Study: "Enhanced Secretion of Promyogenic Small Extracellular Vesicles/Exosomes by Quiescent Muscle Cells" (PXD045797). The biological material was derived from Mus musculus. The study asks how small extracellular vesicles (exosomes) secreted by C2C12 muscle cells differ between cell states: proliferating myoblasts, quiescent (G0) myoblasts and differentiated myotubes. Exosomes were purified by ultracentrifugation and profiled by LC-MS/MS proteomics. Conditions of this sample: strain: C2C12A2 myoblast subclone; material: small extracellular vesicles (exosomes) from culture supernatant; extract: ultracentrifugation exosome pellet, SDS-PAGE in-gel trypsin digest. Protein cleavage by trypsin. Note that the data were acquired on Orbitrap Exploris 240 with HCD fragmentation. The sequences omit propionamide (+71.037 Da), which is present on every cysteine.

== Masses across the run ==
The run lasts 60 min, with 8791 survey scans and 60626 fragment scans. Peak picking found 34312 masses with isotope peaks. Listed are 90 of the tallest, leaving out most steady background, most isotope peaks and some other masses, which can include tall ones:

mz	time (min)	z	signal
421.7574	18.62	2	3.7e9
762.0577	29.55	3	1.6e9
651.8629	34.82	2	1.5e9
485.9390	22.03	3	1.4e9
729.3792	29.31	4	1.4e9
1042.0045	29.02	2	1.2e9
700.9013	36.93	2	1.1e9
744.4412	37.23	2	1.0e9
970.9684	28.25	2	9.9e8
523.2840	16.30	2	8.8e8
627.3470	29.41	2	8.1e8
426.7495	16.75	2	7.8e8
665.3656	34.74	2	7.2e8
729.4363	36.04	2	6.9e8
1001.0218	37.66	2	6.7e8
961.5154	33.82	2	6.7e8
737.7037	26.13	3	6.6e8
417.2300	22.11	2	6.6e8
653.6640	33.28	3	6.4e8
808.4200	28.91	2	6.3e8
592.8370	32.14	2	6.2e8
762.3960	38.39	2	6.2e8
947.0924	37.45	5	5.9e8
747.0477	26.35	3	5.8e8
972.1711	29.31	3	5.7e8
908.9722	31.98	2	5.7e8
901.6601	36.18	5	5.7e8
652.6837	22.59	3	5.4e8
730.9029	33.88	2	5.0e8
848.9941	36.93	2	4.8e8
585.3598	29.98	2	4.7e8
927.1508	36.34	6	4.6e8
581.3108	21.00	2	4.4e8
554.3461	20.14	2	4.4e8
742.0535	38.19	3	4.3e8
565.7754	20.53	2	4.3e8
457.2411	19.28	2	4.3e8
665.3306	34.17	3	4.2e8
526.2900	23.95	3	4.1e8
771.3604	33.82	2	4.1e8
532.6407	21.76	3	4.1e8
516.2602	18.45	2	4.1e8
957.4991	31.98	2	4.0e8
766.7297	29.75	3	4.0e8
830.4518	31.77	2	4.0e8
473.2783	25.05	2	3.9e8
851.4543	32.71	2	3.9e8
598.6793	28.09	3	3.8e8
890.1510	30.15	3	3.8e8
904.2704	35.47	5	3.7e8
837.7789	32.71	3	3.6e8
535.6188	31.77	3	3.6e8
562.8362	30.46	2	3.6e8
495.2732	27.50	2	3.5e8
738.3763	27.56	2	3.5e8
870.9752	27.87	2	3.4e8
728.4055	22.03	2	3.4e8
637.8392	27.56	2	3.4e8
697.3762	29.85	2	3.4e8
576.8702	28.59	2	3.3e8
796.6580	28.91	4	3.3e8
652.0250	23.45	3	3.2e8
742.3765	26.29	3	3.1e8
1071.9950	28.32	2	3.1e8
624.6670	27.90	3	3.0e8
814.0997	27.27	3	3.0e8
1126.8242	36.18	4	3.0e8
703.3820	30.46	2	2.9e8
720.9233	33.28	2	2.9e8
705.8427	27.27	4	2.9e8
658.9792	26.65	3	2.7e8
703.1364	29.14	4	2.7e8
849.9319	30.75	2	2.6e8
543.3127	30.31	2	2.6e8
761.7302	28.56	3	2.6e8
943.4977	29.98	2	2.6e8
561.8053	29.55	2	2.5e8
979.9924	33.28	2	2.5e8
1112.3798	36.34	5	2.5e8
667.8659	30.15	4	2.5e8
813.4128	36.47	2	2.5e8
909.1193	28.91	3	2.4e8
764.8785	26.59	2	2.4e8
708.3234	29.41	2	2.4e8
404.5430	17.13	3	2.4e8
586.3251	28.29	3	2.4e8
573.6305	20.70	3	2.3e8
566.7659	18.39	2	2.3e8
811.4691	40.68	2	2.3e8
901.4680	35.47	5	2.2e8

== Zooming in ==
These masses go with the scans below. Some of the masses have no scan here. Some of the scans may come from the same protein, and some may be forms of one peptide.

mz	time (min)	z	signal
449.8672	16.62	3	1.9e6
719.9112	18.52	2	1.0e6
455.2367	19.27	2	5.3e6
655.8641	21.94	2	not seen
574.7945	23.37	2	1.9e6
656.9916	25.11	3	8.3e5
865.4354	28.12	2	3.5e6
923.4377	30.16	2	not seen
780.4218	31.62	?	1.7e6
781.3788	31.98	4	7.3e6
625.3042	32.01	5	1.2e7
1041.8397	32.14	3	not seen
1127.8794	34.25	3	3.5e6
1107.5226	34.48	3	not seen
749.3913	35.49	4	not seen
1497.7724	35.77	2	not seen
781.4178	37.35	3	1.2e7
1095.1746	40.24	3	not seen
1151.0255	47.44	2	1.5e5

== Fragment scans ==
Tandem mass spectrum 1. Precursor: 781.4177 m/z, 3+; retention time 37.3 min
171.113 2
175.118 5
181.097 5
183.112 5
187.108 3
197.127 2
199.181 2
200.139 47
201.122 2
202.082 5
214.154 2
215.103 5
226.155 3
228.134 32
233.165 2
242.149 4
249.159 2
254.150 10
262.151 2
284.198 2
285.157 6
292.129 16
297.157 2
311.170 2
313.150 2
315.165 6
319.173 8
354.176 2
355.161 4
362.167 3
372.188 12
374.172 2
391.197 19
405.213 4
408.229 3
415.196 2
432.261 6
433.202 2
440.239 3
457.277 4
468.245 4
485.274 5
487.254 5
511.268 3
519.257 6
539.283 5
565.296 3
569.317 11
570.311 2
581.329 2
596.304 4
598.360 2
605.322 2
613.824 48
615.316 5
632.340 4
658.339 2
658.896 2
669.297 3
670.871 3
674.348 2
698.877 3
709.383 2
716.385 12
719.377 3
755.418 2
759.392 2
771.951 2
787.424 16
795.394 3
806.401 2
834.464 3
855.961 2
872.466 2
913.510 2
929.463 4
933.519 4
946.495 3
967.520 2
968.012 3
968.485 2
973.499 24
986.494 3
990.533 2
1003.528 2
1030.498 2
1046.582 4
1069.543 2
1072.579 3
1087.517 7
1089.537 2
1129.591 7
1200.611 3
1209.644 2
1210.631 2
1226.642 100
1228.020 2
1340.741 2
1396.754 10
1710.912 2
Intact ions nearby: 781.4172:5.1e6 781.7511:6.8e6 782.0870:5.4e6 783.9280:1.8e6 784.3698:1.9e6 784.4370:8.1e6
Putative IDs:
#1 NLYQLSNLGIPGVWAFHIGSR [near certain, 99%]
Source protein: Nidogen-2 (Nid2, O88322)
Assignments:
ion	m/z
y1	175.118
y2	262.151
y3	319.173
y4	432.261
y5	569.317
y5^2+	285.157
y6	716.385
y7	787.424
y8	973.499
y8^2+	487.254
y9	1072.579
y10	1129.591
y10^2+	565.296
y11	1226.642
y11^2+	613.824
y13	1396.754
y13^2+	698.877
y14^2+	755.418
y16	1710.912
y16^2+	855.961
b2	228.134
b3	391.197
b4	519.257
b5	632.340
b6	719.377
b8	946.495
b9	1003.528
y18-H2O^2+	967.520
y18-NH3^2+	968.012
b3-NH3	374.172
b5-NH3	615.316
b8-NH3	929.463
b9-NH3	986.494
a2	200.139
internal-LG	171.113
internal-LS-H2O	183.112
internal-LS	201.122
internal-SN	202.082
internal-QL-CO	214.154
internal-QL	242.149
internal-PGV	254.150
internal-LGI	284.198
internal-YQ	292.129
internal-LSN-H2O	297.157
internal-LSN	315.165
internal-SNLG	372.188
internal-LYQ	405.213
internal-PGVWA	511.268
internal-PGVWAF	658.339

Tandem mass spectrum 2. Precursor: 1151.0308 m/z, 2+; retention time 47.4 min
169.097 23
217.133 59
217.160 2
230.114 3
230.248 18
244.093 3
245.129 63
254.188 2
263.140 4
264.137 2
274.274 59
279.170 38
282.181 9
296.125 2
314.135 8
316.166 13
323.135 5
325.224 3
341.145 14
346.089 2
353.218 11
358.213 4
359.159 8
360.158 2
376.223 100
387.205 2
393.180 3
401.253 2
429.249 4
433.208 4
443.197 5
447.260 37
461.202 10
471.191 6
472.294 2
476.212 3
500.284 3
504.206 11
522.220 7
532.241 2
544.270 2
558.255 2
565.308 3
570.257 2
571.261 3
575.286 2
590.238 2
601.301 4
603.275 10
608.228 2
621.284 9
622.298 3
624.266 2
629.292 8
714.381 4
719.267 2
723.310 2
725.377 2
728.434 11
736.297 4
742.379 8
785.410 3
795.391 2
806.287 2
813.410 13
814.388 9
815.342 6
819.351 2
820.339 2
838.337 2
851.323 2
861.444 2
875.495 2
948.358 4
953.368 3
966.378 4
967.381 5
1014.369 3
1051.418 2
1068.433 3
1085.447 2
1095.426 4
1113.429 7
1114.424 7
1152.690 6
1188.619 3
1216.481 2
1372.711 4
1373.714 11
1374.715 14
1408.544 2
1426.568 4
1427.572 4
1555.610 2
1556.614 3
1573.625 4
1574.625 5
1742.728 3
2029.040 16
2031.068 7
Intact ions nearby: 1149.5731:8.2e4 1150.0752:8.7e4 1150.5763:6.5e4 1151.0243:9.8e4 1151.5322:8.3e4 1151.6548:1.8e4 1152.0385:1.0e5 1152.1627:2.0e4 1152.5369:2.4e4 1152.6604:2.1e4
Putative IDs:
#1 ETQYVDDDFPTDFPAIAPFL [near certain, 99%]
Source protein: Nidogen-2 (Nid2, O88322)
Assignments:
ion	m/z
y2	279.170
y3	376.223
y4	447.260
y7	728.434
y8	875.495
y11	1188.619
b3	359.159
b4	522.220
b5	621.284
b8	966.378
b9	1113.429
b12	1426.568
b13	1573.625
y3-H2O	358.213
y4-H2O	429.249
b3-H2O	341.145
b4-H2O	504.206
b5-H2O	603.275
b8-H2O	948.358
b9-H2O	1095.426
b12-H2O	1408.544
b13-H2O	1555.610
b13-NH3	1556.614
a9	1085.447
internal-PAI	282.181
internal-PTD-H2O	296.125
internal-PTD	314.135
internal-FPA	316.166
internal-DDD	346.089
internal-PAIA	353.218
internal-DFP	360.158
internal-TQY	393.180
internal-DFPT	461.202
internal-PTDFP	558.255
internal-PTDFPA	629.292
b8 M+1	967.381
b9 M+1	1114.424
b12 M+1	1427.572
b13 M+1	1574.625

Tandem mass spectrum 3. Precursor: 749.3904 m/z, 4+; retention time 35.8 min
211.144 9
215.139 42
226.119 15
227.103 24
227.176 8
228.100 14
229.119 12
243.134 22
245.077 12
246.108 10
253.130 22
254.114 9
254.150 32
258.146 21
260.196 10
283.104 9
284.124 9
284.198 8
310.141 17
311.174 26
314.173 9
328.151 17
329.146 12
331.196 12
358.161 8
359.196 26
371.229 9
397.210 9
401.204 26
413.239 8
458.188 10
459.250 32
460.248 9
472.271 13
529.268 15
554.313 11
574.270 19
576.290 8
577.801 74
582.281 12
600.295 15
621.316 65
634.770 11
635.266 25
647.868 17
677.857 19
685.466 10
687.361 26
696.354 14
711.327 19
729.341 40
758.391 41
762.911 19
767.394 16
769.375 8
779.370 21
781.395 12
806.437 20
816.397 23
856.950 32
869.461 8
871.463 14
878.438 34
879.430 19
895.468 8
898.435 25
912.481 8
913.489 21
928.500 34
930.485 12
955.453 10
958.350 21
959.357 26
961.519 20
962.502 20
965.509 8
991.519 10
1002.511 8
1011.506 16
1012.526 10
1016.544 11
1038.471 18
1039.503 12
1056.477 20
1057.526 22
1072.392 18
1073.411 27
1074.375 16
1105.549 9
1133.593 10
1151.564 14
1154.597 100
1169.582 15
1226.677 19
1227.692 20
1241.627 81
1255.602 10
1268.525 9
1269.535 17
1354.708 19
Putative IDs:
#1 ASLEAGAEPETIITSGLISPEGLAIDHFR [near certain, 99%]
Source protein: Nidogen-2 (Nid2, O88322)
Assignments:
ion	m/z
y3	459.250
y4	574.270
y5	687.361
y6	758.391
y7	871.463
y8	928.500
y9	1057.526
y10	1154.597
y10^2+	577.801
y11	1241.627
y11^2+	621.316
y12	1354.708
y12^2+	677.857
y14^2+	762.911
y15^2+	806.437
y16^2+	856.950
y17^2+	913.489
y21^2+	1133.593
b4	401.204
b6	529.268
b7	600.295
b8	729.341
b10	955.453
b11	1056.477
b12	1169.582
y18-NH3^2+	961.519
b3-H2O	254.150
b7-H2O	582.281
b8-H2O	711.327
b11-H2O	1038.471
b12-H2O	1151.564
internal-TI	215.139
internal-EP	227.103
internal-II	227.176
internal-ID	229.119
internal-LE	243.134
internal-TSG	246.108
internal-SGL	258.146
internal-PEG	284.124
internal-GLI	284.198
internal-PET-H2O	310.141
internal-LEA	314.173
internal-PET	328.151
internal-EAGA	329.146
internal-SGLI	371.229
internal-PEGL	397.210
internal-LAID	413.239

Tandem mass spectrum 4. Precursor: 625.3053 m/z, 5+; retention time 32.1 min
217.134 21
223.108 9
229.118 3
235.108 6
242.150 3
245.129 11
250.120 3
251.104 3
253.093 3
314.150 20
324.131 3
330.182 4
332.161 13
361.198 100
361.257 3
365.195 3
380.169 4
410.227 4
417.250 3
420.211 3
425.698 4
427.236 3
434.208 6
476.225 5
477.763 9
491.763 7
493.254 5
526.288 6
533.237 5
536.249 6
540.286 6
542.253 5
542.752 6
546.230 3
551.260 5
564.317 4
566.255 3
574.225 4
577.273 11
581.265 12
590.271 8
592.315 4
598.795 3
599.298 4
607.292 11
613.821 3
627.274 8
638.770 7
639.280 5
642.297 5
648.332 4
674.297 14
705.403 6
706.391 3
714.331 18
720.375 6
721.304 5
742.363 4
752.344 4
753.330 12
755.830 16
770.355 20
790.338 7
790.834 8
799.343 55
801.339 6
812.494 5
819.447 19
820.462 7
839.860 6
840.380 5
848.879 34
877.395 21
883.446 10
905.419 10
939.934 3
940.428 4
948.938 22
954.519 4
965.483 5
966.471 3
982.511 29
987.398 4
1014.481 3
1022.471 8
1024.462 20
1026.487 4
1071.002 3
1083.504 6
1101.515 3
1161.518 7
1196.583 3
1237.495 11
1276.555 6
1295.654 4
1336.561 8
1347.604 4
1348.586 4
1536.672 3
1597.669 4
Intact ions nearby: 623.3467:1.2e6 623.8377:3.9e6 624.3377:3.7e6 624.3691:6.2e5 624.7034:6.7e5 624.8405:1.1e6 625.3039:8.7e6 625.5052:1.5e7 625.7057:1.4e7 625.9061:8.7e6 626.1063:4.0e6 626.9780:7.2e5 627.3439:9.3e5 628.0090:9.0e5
Putative IDs:
#1 VIQNHLNYPFSIVSYADHFYHTDWR [near certain, 99%]
Source protein: Nidogen-2 (Nid2, O88322)
Assignments:
ion	m/z
y2	361.198
y3	476.225
y4	577.273
y5	714.331
y6	877.395
y7	1024.462
y8	1161.518
y8^2+	581.265
y9	1276.555
y10^2+	674.297
y11^2+	755.830
y12	1597.669
y12^2+	799.343
y12^3+	533.237
y13^2+	848.879
y13^3+	566.255
y14^2+	905.419
y15^2+	948.938
y16^2+	1022.471
y17^2+	1071.002
b5	592.315
b6	705.403
b7	819.447
b7^2+	410.227
b8	982.511
b8^2+	491.763
b9^2+	540.286
b10^2+	613.821
y12-H2O^2+	790.338
y12-NH3^2+	790.834
y15-H2O^2+	939.934
y15-NH3^2+	940.428
b8-NH3	965.483
b11-H2O	1295.654
b11-H2O^2+	648.332
b20-NH3^2+	1196.583
a8	954.519
internal-PF-CO	217.134
internal-SY-CO	223.108
internal-FS	235.108
internal-IQ	242.150
internal-PF	245.129
internal-SY	251.104
internal-DH	253.093
internal-PFS-H2O	314.150
internal-ADH	324.131
internal-PFS	332.161
internal-NHL	365.195
internal-QNH	380.169
internal-IQNH	493.254

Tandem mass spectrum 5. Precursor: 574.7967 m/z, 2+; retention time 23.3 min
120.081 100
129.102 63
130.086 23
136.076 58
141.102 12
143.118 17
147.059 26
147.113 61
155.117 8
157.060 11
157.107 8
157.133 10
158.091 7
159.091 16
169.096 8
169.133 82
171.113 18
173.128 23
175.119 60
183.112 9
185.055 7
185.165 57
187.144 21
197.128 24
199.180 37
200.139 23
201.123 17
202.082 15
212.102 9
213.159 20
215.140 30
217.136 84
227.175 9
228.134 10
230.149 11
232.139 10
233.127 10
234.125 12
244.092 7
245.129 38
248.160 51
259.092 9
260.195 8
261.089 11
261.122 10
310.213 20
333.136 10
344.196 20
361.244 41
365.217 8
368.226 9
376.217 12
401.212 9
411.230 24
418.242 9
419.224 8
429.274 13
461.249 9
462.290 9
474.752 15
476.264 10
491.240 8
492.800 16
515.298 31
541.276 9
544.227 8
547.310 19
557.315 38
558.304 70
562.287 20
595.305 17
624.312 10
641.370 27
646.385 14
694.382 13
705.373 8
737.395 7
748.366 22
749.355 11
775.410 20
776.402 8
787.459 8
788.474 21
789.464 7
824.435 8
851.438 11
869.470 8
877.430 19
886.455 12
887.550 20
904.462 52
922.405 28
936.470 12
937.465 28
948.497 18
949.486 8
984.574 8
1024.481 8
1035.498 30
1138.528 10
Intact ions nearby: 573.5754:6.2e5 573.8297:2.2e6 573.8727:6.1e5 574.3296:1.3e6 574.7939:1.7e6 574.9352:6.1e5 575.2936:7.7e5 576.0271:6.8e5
Putative IDs:
#1 LLCWADAGTK [very likely, 90%]
Source protein: Nidogen-2 (Nid2, O88322)
Assignments:
ion	m/z
y1	147.113
y2	248.160
y4	376.217
y5	491.240
y6	562.287
y7	748.366
y8	922.405
y9	1035.498
b2	227.175
y1-H2O	129.102
y1-NH3	130.086
y2-H2O	230.149
a2	199.180
immonium W	159.091

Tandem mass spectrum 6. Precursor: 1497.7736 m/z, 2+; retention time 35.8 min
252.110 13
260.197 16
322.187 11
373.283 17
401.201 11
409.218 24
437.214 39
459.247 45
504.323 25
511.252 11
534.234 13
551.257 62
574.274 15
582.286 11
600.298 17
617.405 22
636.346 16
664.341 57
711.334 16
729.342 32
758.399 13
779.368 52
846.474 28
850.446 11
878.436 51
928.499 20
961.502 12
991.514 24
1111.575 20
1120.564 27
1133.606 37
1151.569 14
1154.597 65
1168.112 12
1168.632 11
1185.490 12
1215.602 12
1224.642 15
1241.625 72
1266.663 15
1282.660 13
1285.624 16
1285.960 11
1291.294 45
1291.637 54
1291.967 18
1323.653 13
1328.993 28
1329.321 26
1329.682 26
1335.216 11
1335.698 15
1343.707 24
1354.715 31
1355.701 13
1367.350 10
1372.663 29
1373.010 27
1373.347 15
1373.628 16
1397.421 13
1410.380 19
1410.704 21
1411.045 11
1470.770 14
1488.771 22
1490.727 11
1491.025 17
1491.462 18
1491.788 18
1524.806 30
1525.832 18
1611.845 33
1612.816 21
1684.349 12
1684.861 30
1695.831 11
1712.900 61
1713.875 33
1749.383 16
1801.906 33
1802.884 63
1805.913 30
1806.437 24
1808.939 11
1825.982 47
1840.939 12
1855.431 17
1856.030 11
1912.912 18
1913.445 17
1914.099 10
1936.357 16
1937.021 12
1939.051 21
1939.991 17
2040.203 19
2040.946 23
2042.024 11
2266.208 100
Same neutral mass as scan 3, at another charge and at about the same time. Recurring here: that scan's y3, y4, y6, y8, y10, y11, y12 and y21^2+.
Putative IDs:
#1 ASLEAGAEPETIITSGLISPEGLAIDHFR [near certain, 99%]
Source protein: Nidogen-2 (Nid2, O88322)
Assignments:
ion	m/z
y2	322.187
y3	459.247
y4	574.274
y6	758.399
y8	928.499
y10	1154.597
y11	1241.625
y12	1354.715
y14	1524.806
y15	1611.845
y16	1712.900
y17	1825.982
y18	1939.051
y21	2266.208
y21^2+	1133.606
b4	401.201
b7	600.298
b8	729.342
b13	1282.660
b19	1840.939
b28^2+	1410.704
y17-NH3	1808.939
y23-H2O^2+	1224.642
b6-H2O	511.252
b7-H2O	582.286
b8-H2O	711.334
b12-H2O	1151.569
parent-H2O^2+	1488.771
internal-AIDH	437.214

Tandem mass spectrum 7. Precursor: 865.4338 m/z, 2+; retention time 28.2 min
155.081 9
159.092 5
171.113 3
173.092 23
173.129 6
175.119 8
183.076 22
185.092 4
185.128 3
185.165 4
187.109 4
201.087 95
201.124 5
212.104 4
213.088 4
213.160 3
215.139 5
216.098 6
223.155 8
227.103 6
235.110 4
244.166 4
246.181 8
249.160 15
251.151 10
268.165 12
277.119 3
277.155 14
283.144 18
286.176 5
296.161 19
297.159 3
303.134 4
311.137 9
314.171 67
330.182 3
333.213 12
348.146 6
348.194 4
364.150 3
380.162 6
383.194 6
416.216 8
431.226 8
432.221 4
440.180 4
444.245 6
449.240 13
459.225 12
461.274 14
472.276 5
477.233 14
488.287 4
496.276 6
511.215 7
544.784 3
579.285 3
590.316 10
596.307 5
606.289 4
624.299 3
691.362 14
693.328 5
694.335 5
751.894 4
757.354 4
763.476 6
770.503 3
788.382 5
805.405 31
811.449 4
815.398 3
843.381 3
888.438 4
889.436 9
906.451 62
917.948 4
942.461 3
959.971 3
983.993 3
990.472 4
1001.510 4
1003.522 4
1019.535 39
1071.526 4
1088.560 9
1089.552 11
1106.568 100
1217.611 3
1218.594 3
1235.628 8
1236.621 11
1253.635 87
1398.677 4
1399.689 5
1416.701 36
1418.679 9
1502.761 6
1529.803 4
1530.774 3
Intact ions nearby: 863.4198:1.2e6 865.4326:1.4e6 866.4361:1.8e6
Putative IDs:
#1 EALYFSLTNTEQSVK [near certain, 99%]
Source protein: Nidogen-2 (Nid2, O88322)
Assignments:
ion	m/z
y2	246.181
y3	333.213
y4	461.274
y5	590.316
y6	691.362
y7	805.405
y8	906.451
y9	1019.535
y10	1106.568
y11	1253.635
y12	1416.701
b2	201.087
b3	314.171
b4	477.233
b5	624.299
y4-NH3	444.245
y7-NH3	788.382
y8-H2O	888.438
y10-H2O	1088.560
y10-NH3	1089.552
y10-H2O^2+	544.784
y11-H2O	1235.628
y11-NH3	1236.621
y12-H2O	1398.677
b2-H2O	183.076
b3-H2O	296.161
b4-H2O	459.225
b5-H2O	606.289
b6-H2O	693.328
a2	173.092
a3	286.176
a4	449.240
a5	596.307
internal-SL-CO	173.129
internal-AL	185.128
internal-SV	187.109
internal-SL	201.124
internal-LT	215.139
internal-TN	216.098
internal-FS	235.110
internal-LY-CO	249.160
internal-LY	277.155
internal-YF-CO	283.144
internal-YF	311.137
internal-ALY	348.194
internal-SLTN	416.216
y12-H2O M+1	1399.689

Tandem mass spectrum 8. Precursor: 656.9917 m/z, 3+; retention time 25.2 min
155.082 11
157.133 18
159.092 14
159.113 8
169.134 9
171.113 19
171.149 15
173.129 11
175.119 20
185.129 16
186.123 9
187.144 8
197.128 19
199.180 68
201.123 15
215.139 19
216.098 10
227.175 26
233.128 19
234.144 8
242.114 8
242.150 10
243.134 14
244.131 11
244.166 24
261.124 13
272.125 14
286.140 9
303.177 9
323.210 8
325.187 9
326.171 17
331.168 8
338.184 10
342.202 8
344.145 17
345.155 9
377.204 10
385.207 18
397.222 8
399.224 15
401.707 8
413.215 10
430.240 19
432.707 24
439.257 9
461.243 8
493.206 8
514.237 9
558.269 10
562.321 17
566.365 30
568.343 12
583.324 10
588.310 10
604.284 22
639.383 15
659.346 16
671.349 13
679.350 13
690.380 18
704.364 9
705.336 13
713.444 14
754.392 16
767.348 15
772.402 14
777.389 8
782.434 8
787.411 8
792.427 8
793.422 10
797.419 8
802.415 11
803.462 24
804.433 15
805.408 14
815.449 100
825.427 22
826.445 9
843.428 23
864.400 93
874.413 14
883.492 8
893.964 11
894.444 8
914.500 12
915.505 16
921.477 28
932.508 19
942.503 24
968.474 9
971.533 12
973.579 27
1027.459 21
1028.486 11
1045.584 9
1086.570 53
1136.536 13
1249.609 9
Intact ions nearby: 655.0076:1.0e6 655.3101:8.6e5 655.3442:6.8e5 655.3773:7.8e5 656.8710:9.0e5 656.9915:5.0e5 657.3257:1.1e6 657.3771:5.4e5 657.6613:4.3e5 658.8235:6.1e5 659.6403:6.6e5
Putative IDs:
#1 SHLYGITAVYPYCPTGR [near certain, 98%]
Source protein: Nidogen-2 (Nid2, O88322)
Assignments:
ion	m/z
y1	175.119
y4	430.240
y5	604.284
y6	767.348
y7	864.400
y7^2+	432.707
y8	1027.459
y8^2+	514.237
b3	338.184
b5	558.269
b6	671.349
b7	772.402
b8	843.428
b9	942.503
y4-NH3	413.215
b7-H2O	754.392
b8-H2O	825.427
Probable co-eluting peptide: IIDGVPVEITEK (2+, m/z 656.87): b2 227.175, b3 342.202, y3 377.204, b4 399.224, y7 815.449, y9 971.533, y10 1086.570

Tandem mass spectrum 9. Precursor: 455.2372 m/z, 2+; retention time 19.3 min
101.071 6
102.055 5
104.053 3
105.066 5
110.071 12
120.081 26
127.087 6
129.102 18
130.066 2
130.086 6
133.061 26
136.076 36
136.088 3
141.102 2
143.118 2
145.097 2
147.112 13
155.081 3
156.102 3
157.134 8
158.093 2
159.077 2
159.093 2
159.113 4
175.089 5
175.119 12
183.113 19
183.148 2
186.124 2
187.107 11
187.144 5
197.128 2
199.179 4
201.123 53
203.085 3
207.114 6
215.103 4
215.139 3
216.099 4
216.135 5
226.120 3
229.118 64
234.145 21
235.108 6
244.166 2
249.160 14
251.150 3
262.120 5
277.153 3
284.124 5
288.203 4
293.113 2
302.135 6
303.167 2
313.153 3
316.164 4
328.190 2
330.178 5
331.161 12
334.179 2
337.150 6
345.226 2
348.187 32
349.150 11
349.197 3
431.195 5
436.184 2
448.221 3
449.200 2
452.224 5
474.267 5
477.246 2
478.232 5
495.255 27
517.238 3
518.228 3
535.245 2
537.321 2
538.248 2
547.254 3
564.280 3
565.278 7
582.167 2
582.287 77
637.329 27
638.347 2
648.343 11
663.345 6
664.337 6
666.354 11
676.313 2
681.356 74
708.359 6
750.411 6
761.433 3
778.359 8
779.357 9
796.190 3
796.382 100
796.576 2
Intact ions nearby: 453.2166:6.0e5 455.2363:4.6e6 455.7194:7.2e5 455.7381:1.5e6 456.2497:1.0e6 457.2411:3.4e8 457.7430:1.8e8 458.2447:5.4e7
Putative IDs:
#1 IDVSFNSK [near certain, 99%]
Source protein: Nidogen-2 (Nid2, O88322)
Assignments:
ion	m/z
y1	147.112
y2	234.145
y3	348.187
y4	495.255
y5	582.287
y6	681.356
y7	796.382
b2	229.118
b3	328.190
y1-H2O	129.102
y1-NH3	130.086
y2-H2O	216.135
y3-H2O	330.178
y3-NH3	331.161
y4-H2O	477.246
y4-NH3	478.232
y5-H2O	564.280
y6-H2O	663.345
y7-NH3	779.357
a2	201.123
internal-VS-CO	159.113
internal-VS	187.107
internal-SF-CO	207.114
internal-DV	215.103
internal-SF	235.108
internal-FN	262.120
internal-DVS-H2O	284.124
internal-DVS	302.135
internal-SFN	349.150
internal-SFNS	436.184
internal-VSFN	448.221
internal-DVSF	449.200
immonium F	120.081

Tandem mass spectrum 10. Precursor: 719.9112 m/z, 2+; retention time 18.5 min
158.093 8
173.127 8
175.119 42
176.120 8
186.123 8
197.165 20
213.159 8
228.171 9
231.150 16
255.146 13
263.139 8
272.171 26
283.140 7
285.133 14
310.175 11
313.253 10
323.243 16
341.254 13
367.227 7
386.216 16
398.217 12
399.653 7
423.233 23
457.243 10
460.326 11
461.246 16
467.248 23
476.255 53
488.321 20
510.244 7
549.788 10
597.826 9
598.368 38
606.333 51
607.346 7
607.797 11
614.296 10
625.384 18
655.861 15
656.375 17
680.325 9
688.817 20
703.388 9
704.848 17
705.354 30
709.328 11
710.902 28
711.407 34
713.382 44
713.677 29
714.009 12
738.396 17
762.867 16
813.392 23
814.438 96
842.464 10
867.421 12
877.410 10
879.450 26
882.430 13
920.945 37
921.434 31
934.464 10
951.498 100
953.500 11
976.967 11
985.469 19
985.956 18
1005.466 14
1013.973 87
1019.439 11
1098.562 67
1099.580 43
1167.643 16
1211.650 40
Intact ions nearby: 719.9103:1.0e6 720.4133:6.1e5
Putative IDs:
#1 KVLFHTDLVNPR [near certain, 99%]
Source protein: Nidogen-2 (Nid2, O88322)
Assignments:
ion	m/z
y1	175.119
y2	272.171
y3	386.216
y5	598.368
y6	713.382
y7	814.438
y8	951.498
y8^2+	476.255
y9	1098.562
y9^2+	549.788
y10	1211.650
y10^2+	606.333
y11^2+	655.861
b2	228.171
b3	341.254
b4	488.321
b5	625.384
b10	1167.643
y1-NH3	158.093
y2-NH3	255.146
y8-NH3	934.464
y8-H2O^2+	467.248
y10-NH3^2+	597.826
b3-H2O	323.243
a4	460.326
parent-H2O^2+	710.902
parent-NH3^2+	711.407
internal-VL	213.159
internal-FH	285.133
internal-LFH	398.217

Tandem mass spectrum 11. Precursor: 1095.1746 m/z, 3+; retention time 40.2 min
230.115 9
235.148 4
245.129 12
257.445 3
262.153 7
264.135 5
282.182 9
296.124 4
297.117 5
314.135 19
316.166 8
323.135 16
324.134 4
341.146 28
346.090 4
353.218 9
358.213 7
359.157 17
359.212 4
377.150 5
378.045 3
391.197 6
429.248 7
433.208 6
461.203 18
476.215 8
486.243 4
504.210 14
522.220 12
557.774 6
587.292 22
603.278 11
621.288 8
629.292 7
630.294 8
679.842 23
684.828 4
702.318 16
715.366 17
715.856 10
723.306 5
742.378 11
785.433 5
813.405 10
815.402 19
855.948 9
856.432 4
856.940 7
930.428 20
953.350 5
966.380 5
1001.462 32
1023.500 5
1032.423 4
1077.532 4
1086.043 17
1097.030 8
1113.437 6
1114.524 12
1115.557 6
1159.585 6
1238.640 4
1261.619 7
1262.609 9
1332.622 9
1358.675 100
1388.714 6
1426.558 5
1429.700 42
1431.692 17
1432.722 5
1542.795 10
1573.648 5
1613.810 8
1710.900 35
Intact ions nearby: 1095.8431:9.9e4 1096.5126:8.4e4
Relative to scan 2, the neutral mass is about 982.45 Da heavier. The peaks in common include that scan's b3, b4, b5, b8, b9, b12 and b13. Shifted by that mass: scan 2's y2 to 1261.619 (y11 here), y3 to 1358.675 (y12 here), y4 to 1429.700 (y13 here), y7 to 1710.900 (y16 here).
Putative IDs:
#1 ETQYVDDDFPTDFPAIAPFLADIDTSHSR [near certain, 99%]
Source protein: Nidogen-2 (Nid2, O88322)
Assignments:
ion	m/z
y2	262.153
y4	486.243
y5	587.292
y6	702.318
y7	815.402
y8	930.428
y9	1001.462
y10^2+	557.774
y11	1261.619
y12	1358.675
y12^2+	679.842
y13	1429.700
y13^2+	715.366
y14	1542.795
y15	1613.810
y16	1710.900
y16^2+	855.948
y20^2+	1086.043
y21^2+	1159.585
b3	359.157
b4	522.220
b5	621.288
b8	966.380
b9	1113.437
b12	1426.558
b13	1573.648
y2-NH3	245.129
y20-NH3^2+	1077.532
b3-H2O	341.146
b4-H2O	504.210
b5-H2O	603.278
internal-TQ	230.115
internal-PAI	282.182
internal-PTD-H2O	296.124
internal-PTD	314.135
internal-FPA	316.166
internal-DDD	346.090
internal-PAIA	353.218
internal-PFL	358.213
internal-QYV	391.197
internal-FPAI	429.248
internal-DFPT	461.203
internal-PTDFPA	629.292

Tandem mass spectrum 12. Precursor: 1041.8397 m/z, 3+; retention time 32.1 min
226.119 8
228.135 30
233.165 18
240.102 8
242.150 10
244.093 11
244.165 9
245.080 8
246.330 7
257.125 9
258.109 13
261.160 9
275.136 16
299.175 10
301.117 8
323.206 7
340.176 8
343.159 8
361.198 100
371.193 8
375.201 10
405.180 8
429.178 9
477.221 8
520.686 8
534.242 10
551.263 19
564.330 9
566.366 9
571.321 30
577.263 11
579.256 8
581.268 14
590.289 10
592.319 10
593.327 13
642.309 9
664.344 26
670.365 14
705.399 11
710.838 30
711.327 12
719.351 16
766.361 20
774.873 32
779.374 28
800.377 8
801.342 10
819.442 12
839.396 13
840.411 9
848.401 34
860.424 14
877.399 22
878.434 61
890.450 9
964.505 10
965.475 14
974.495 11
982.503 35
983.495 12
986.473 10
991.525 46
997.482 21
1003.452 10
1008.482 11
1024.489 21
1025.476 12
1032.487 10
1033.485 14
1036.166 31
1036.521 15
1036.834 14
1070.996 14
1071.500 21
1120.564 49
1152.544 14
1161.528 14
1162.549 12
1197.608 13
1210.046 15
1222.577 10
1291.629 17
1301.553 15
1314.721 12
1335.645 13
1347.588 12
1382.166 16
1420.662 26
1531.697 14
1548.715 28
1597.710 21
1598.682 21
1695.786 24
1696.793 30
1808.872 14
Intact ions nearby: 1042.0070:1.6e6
Putative IDs:
#1 VIQNHLNYPFSIVSYADHFYHTDWR via the M+1 peak [very likely, 90%]
Source protein: Nidogen-2 (Nid2, O88322)
Assignments:
ion	m/z
y2	361.198
y4	577.263
y6	877.399
y8	1161.528
y8^2+	581.268
y10	1347.588
y12	1597.710
y17^2+	1070.996
y18^2+	1152.544
y24^3+	1008.482
b5	592.319
b6	705.399
b7	819.442
b8	982.503
b3-H2O	323.206
b8-H2O	964.505
b8-NH3	965.475
b5 M+1	593.327
y17^2+ M+1	1071.500

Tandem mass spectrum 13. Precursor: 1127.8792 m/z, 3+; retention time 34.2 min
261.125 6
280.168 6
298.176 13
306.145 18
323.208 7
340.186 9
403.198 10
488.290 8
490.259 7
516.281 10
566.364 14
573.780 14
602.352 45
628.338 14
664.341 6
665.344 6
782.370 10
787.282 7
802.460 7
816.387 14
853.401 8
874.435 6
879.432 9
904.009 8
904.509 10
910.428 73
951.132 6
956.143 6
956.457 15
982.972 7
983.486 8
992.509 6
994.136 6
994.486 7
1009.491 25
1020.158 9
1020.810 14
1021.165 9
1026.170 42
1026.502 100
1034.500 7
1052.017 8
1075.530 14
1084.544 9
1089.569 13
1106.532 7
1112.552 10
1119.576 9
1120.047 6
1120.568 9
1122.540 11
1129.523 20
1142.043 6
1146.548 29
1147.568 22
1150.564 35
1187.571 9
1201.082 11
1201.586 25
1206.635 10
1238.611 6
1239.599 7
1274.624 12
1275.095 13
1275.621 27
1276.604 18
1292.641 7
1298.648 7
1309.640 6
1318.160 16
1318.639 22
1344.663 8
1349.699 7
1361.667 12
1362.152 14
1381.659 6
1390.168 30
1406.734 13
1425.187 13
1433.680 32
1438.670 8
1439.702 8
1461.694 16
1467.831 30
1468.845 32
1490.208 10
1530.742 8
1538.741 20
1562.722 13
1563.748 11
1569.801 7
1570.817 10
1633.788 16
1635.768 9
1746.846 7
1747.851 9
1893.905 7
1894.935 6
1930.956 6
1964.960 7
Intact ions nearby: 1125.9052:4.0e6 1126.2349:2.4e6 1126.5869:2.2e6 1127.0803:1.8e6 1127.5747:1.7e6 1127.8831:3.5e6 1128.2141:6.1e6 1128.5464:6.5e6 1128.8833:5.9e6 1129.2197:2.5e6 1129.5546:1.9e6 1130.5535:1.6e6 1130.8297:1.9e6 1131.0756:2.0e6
Putative IDs:
#1 TGFPLSGSSFTPTHAFLATWEHVGAYEEVSR [near certain, 99%]
Source protein: Nidogen-2 (Nid2, O88322)
Assignments:
ion	m/z
y4	490.259
y6	782.370
y7	853.401
y8	910.428
y9	1009.491
y10	1146.548
y10^2+	573.780
y11	1275.621
y12	1461.694
y13	1562.722
y14	1633.788
y15	1746.846
y16	1893.905
y17	1964.960
y17^2+	982.972
y20^2+	1150.564
y21^2+	1201.082
y22^2+	1274.624
y24^2+	1361.667
y25^2+	1390.168
y26^2+	1433.680
y27^2+	1490.208
y28^2+	1538.741
y28^3+	1026.170
b3	306.145
b4	403.198
b5	516.281
b16	1635.768
y10-NH3	1129.523
y20-NH3^2+	1142.043
y23-NH3^2+	1309.640
y25-NH3^2+	1381.659
y26-NH3^2+	1425.187
b9-H2O	816.387
a5	488.290
internal-PLS-H2O	280.168
internal-PLS	298.176
y28^3+ M+1	1026.502
y21^2+ M+1	1201.586
y15 M+1	1747.851

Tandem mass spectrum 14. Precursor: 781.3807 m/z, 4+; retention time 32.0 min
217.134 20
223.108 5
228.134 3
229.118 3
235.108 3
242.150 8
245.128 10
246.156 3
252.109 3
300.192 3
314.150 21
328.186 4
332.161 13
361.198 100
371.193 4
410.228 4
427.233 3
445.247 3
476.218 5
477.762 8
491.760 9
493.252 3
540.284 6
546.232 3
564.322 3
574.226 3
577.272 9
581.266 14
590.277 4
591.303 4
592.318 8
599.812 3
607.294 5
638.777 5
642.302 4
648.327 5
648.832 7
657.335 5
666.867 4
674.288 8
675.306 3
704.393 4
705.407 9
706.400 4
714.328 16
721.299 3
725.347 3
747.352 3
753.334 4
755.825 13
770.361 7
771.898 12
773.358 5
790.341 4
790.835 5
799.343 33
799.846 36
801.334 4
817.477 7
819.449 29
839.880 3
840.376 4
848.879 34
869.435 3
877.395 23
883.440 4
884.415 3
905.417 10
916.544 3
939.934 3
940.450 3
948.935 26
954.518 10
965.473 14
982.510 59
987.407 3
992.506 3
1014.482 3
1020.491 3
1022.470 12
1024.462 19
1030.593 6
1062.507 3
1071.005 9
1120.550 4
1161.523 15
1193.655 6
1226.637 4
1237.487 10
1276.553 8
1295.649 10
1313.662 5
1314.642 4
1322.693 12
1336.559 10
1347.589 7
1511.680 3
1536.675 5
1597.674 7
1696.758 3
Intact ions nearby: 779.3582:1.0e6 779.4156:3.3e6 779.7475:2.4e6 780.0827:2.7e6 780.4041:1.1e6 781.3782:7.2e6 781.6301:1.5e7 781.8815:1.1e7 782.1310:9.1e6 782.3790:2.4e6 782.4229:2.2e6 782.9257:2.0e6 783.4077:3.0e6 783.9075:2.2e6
The same neutral mass as scan 4, at another charge and at about the same time. Recurring here: that scan's y11^2+, y12, y12^2+, y13^2+, y14^2+, y15^2+, y16^2+ and y17^2+.
Putative IDs:
#1 VIQNHLNYPFSIVSYADHFYHTDWR [near certain, 99%]
Source protein: Nidogen-2 (Nid2, O88322)
Assignments:
ion	m/z
y2	361.198
y3	476.218
y4	577.272
y5	714.328
y6	877.395
y7	1024.462
y8	1161.523
y8^2+	581.266
y9	1276.553
y9^2+	638.777
y10	1347.589
y10^2+	674.288
y11^2+	755.825
y12	1597.674
y12^2+	799.343
y13	1696.758
y13^2+	848.879
y14^2+	905.417
y15^2+	948.935
y16^2+	1022.470
y17^2+	1071.005
b5	592.318
b6	705.407
b7	819.449
b7^2+	410.228
b8	982.510
b8^2+	491.760
b9^2+	540.284
b10	1226.637
b11	1313.662
b11^2+	657.335
y12-H2O^2+	790.341
y12-NH3^2+	790.835
y13-H2O^2+	839.880
y13-NH3^2+	840.376
y15-H2O^2+	939.934
b8-NH3	965.473
b11-H2O	1295.649
b11-H2O^2+	648.327
b11-NH3^2+	648.832
a5	564.322
a8	954.518
internal-PF-CO	217.134
internal-LN	228.134
internal-FS	235.108
internal-IQ	242.150
internal-PF	245.128
internal-NH	252.109
internal-SIV	300.192
internal-PFS-H2O	314.150
internal-PFS	332.161
internal-PFSI	445.247
internal-IQNH	493.252
y12^2+ M+1	799.846

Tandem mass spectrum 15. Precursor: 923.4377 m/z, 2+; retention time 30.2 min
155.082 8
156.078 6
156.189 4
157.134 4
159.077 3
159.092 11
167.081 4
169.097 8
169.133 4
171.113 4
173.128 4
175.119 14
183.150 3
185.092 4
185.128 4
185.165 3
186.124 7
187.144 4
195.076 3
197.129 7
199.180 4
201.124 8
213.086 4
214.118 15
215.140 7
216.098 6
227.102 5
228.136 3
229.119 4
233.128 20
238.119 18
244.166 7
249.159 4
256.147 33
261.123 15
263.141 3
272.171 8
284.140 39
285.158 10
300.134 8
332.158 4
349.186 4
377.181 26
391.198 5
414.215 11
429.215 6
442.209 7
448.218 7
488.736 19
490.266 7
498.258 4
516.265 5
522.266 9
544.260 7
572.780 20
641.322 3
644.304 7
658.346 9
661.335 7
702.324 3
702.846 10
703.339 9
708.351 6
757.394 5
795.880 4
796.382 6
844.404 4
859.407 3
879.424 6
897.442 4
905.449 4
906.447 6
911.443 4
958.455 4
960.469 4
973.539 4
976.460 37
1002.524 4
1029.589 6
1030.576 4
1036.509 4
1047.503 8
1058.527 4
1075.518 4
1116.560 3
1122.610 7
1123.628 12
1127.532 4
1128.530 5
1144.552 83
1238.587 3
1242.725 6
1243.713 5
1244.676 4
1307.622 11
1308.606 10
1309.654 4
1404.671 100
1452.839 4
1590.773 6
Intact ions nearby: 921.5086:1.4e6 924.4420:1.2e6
Putative IDs:
#1 ASPWPYPAPGNWPSYR [near certain, 99%]
Source protein: Nidogen-2 (Nid2, O88322)
Assignments:
ion	m/z
y1	175.119
y4	522.266
y5	708.351
y7	879.424
y8	976.460
y8^2+	488.736
y9	1047.503
y10	1144.552
y10^2+	572.780
y11	1307.622
y12	1404.671
y12^2+	702.846
y13	1590.773
y13^2+	795.880
y14^2+	844.404
b2	159.077
b4	442.209
b6	702.324
y8-H2O	958.455
y10-NH3	1127.532
b3-H2O	238.119
a3	228.136
a4	414.215
internal-PG	155.082
internal-SP-H2O	167.081
internal-PA	169.097
internal-SP	185.092
internal-PY-CO	233.128
internal-PW-CO	256.147
internal-PY	261.123
internal-PW	284.140
internal-YPA	332.158
internal-PYPA	429.215
internal-PWPY	544.260
immonium W	159.092
y13^2+ M+1	796.382

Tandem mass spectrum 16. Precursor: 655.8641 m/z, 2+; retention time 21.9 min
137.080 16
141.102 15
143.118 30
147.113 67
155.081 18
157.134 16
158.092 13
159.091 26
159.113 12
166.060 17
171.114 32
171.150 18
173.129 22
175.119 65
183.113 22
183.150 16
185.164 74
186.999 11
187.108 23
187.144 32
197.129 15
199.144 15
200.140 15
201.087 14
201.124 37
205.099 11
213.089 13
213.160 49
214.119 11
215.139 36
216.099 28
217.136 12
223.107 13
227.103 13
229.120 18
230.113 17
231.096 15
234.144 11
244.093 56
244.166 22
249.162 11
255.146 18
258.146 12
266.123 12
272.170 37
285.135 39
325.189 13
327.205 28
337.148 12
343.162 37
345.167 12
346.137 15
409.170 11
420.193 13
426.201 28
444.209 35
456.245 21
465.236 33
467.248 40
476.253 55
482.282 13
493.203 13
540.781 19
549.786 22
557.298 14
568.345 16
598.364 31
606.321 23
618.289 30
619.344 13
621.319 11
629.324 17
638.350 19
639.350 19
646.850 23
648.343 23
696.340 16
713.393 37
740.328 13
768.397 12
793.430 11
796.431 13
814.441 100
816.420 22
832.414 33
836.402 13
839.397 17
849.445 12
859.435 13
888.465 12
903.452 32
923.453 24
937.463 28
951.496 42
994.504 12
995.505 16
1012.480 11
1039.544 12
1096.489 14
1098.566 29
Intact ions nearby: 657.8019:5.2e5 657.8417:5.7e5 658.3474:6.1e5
Compared with scan 10, this peptide measures about 128.09 Da lighter. Recurring here: scan 10's y5, y6, y7, y8, y8^2+, y9, y9^2+ and y10^2+. Shifted by that mass: scan 10's b3 to 213.160 (b2 here), b10 to 1039.544 (b9 here).
Putative IDs:
#1 VLFHTDLVNPR [near certain, 99%]
Source protein: Nidogen-2 (Nid2, O88322)
Assignments:
ion	m/z
y1	175.119
y2	272.170
y5	598.364
y6	713.393
y7	814.441
y8	951.496
y8^2+	476.253
y9	1098.566
y9^2+	549.786
y10^2+	606.321
b2	213.160
b9	1039.544
y1-NH3	158.092
y2-NH3	255.146
y7-H2O	796.431
y8-H2O^2+	467.248
y9-H2O^2+	540.781
a2	185.164
parent-H2O^2+	646.850

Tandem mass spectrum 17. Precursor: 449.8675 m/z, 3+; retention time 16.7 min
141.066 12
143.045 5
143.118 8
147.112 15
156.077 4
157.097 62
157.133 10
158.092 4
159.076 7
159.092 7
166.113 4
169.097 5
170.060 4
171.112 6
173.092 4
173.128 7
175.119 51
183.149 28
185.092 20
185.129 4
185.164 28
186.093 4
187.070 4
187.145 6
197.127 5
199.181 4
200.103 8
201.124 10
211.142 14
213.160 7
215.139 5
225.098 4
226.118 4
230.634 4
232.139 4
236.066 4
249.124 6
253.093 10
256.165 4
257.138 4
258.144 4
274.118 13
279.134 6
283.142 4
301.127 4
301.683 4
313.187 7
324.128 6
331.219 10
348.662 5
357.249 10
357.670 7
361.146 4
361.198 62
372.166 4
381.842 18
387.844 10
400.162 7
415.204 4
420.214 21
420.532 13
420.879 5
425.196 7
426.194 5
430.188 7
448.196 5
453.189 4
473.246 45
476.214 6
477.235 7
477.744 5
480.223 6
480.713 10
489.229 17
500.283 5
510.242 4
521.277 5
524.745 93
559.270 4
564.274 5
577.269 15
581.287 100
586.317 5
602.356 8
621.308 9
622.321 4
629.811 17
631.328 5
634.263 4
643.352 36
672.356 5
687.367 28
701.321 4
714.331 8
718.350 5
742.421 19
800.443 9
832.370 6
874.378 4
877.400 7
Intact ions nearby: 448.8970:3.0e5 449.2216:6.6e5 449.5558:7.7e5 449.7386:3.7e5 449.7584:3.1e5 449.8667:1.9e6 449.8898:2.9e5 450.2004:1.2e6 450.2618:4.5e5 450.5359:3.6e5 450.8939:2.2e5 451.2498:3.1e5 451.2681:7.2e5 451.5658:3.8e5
Relative to scan 4, this peptide measures about 1774.91 Da lighter. Recurring here: scan 4's y2, y4, y5 and y6.
Putative IDs:
#1 ADHFYHTDWR [near certain, 99%]
Source protein: Nidogen-2 (Nid2, O88322)
Assignments:
ion	m/z
y1	175.119
y2	361.198
y4	577.269
y5	714.331
y5^2+	357.670
y6	877.400
y8^3+	387.844
b2	187.070
b3	324.128
b5	634.263
y1-NH3	158.092
y4-H2O	559.270
y5-H2O^2+	348.662
y6-H2O^2+	430.188
b4-H2O	453.189
a2	159.076
immonium W	159.092

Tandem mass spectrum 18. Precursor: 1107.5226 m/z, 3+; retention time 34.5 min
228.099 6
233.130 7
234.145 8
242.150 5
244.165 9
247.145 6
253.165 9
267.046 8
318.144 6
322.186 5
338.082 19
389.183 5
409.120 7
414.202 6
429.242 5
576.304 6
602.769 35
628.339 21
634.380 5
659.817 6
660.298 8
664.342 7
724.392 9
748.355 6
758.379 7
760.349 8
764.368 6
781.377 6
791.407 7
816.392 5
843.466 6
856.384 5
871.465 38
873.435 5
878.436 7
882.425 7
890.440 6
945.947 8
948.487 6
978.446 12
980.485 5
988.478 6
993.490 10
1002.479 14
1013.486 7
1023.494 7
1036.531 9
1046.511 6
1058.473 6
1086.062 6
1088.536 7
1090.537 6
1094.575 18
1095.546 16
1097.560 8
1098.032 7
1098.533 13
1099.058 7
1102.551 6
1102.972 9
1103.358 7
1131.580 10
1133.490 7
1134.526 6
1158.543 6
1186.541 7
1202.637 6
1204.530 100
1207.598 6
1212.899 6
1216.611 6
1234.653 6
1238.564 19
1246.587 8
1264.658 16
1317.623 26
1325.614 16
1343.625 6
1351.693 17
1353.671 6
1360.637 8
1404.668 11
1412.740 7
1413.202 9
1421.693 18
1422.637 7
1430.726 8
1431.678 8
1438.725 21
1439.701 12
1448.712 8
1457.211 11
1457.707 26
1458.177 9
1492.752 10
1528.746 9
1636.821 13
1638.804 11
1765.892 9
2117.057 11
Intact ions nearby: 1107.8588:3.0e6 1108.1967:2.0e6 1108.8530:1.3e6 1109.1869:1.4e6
Putative IDs:
#1 LRPDELFPYGESWGDQLLPEGDDESSAAVK [very likely, 90%]
Source protein: Nidogen-2 (Nid2, O88322)
Assignments:
ion	m/z
y10	978.446
y12	1204.530
y12^2+	602.769
y14	1430.726
b6	724.392
b7	871.465
b9	1131.580
b11	1317.623
b12	1404.668
b16^2+	945.947
b17^2+	1002.479
b18	2117.057
y12-H2O	1186.541
y20-NH3^2+	1058.473
b2-NH3	253.165
b4-NH3^2+	233.130
b17-H2O^2+	993.490
b19-H2O^2+	1098.533
b26-H2O^2+	1458.177
a7	843.466
internal-AAV	242.150
internal-PYG	318.144

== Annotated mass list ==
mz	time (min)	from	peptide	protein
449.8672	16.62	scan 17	ADHFYHTDWR	Nid2
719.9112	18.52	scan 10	KVLFHTDLVNPR	Nid2
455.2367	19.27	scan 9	IDVSFNSK	Nid2
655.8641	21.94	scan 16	VLFHTDLVNPR	Nid2
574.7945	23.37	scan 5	LLCWADAGTK	Nid2
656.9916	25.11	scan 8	SHLYGITAVYPYCPTGR	Nid2
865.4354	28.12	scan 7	EALYFSLTNTEQSVK	Nid2
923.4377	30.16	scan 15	ASPWPYPAPGNWPSYR	Nid2
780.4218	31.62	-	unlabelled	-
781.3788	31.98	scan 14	VIQNHLNYPFSIVSYADHFYHTDWR	Nid2
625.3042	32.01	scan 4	VIQNHLNYPFSIVSYADHFYHTDWR	Nid2
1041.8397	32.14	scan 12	VIQNHLNYPFSIVSYADHFYHTDWR via the M+1 peak	Nid2
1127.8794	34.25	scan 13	TGFPLSGSSFTPTHAFLATWEHVGAYEEVSR	Nid2
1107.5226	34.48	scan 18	LRPDELFPYGESWGDQLLPEGDDESSAAVK	Nid2
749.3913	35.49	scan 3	ASLEAGAEPETIITSGLISPEGLAIDHFR	Nid2
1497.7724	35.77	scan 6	ASLEAGAEPETIITSGLISPEGLAIDHFR	Nid2
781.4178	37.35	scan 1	NLYQLSNLGIPGVWAFHIGSR	Nid2
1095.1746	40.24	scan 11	ETQYVDDDFPTDFPAIAPFLADIDTSHSR	Nid2
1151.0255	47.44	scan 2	ETQYVDDDFPTDFPAIAPFL	Nid2

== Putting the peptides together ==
- Scans 1, 2, 3, 4, 5, 6, 7, 8, 9, 10, 11, 12, 13, 14, 15, 16, 17 and 18: 15 peptides of Nidogen-2 (Nid2, O88322). These scans cover residues 31-60, 91-119, 142-172, 239-274, 342-349, 367-382, 1197-1225, 1249-1260, 1315-1324, 1338-1362 and 1386-1402 of its 1403 residues.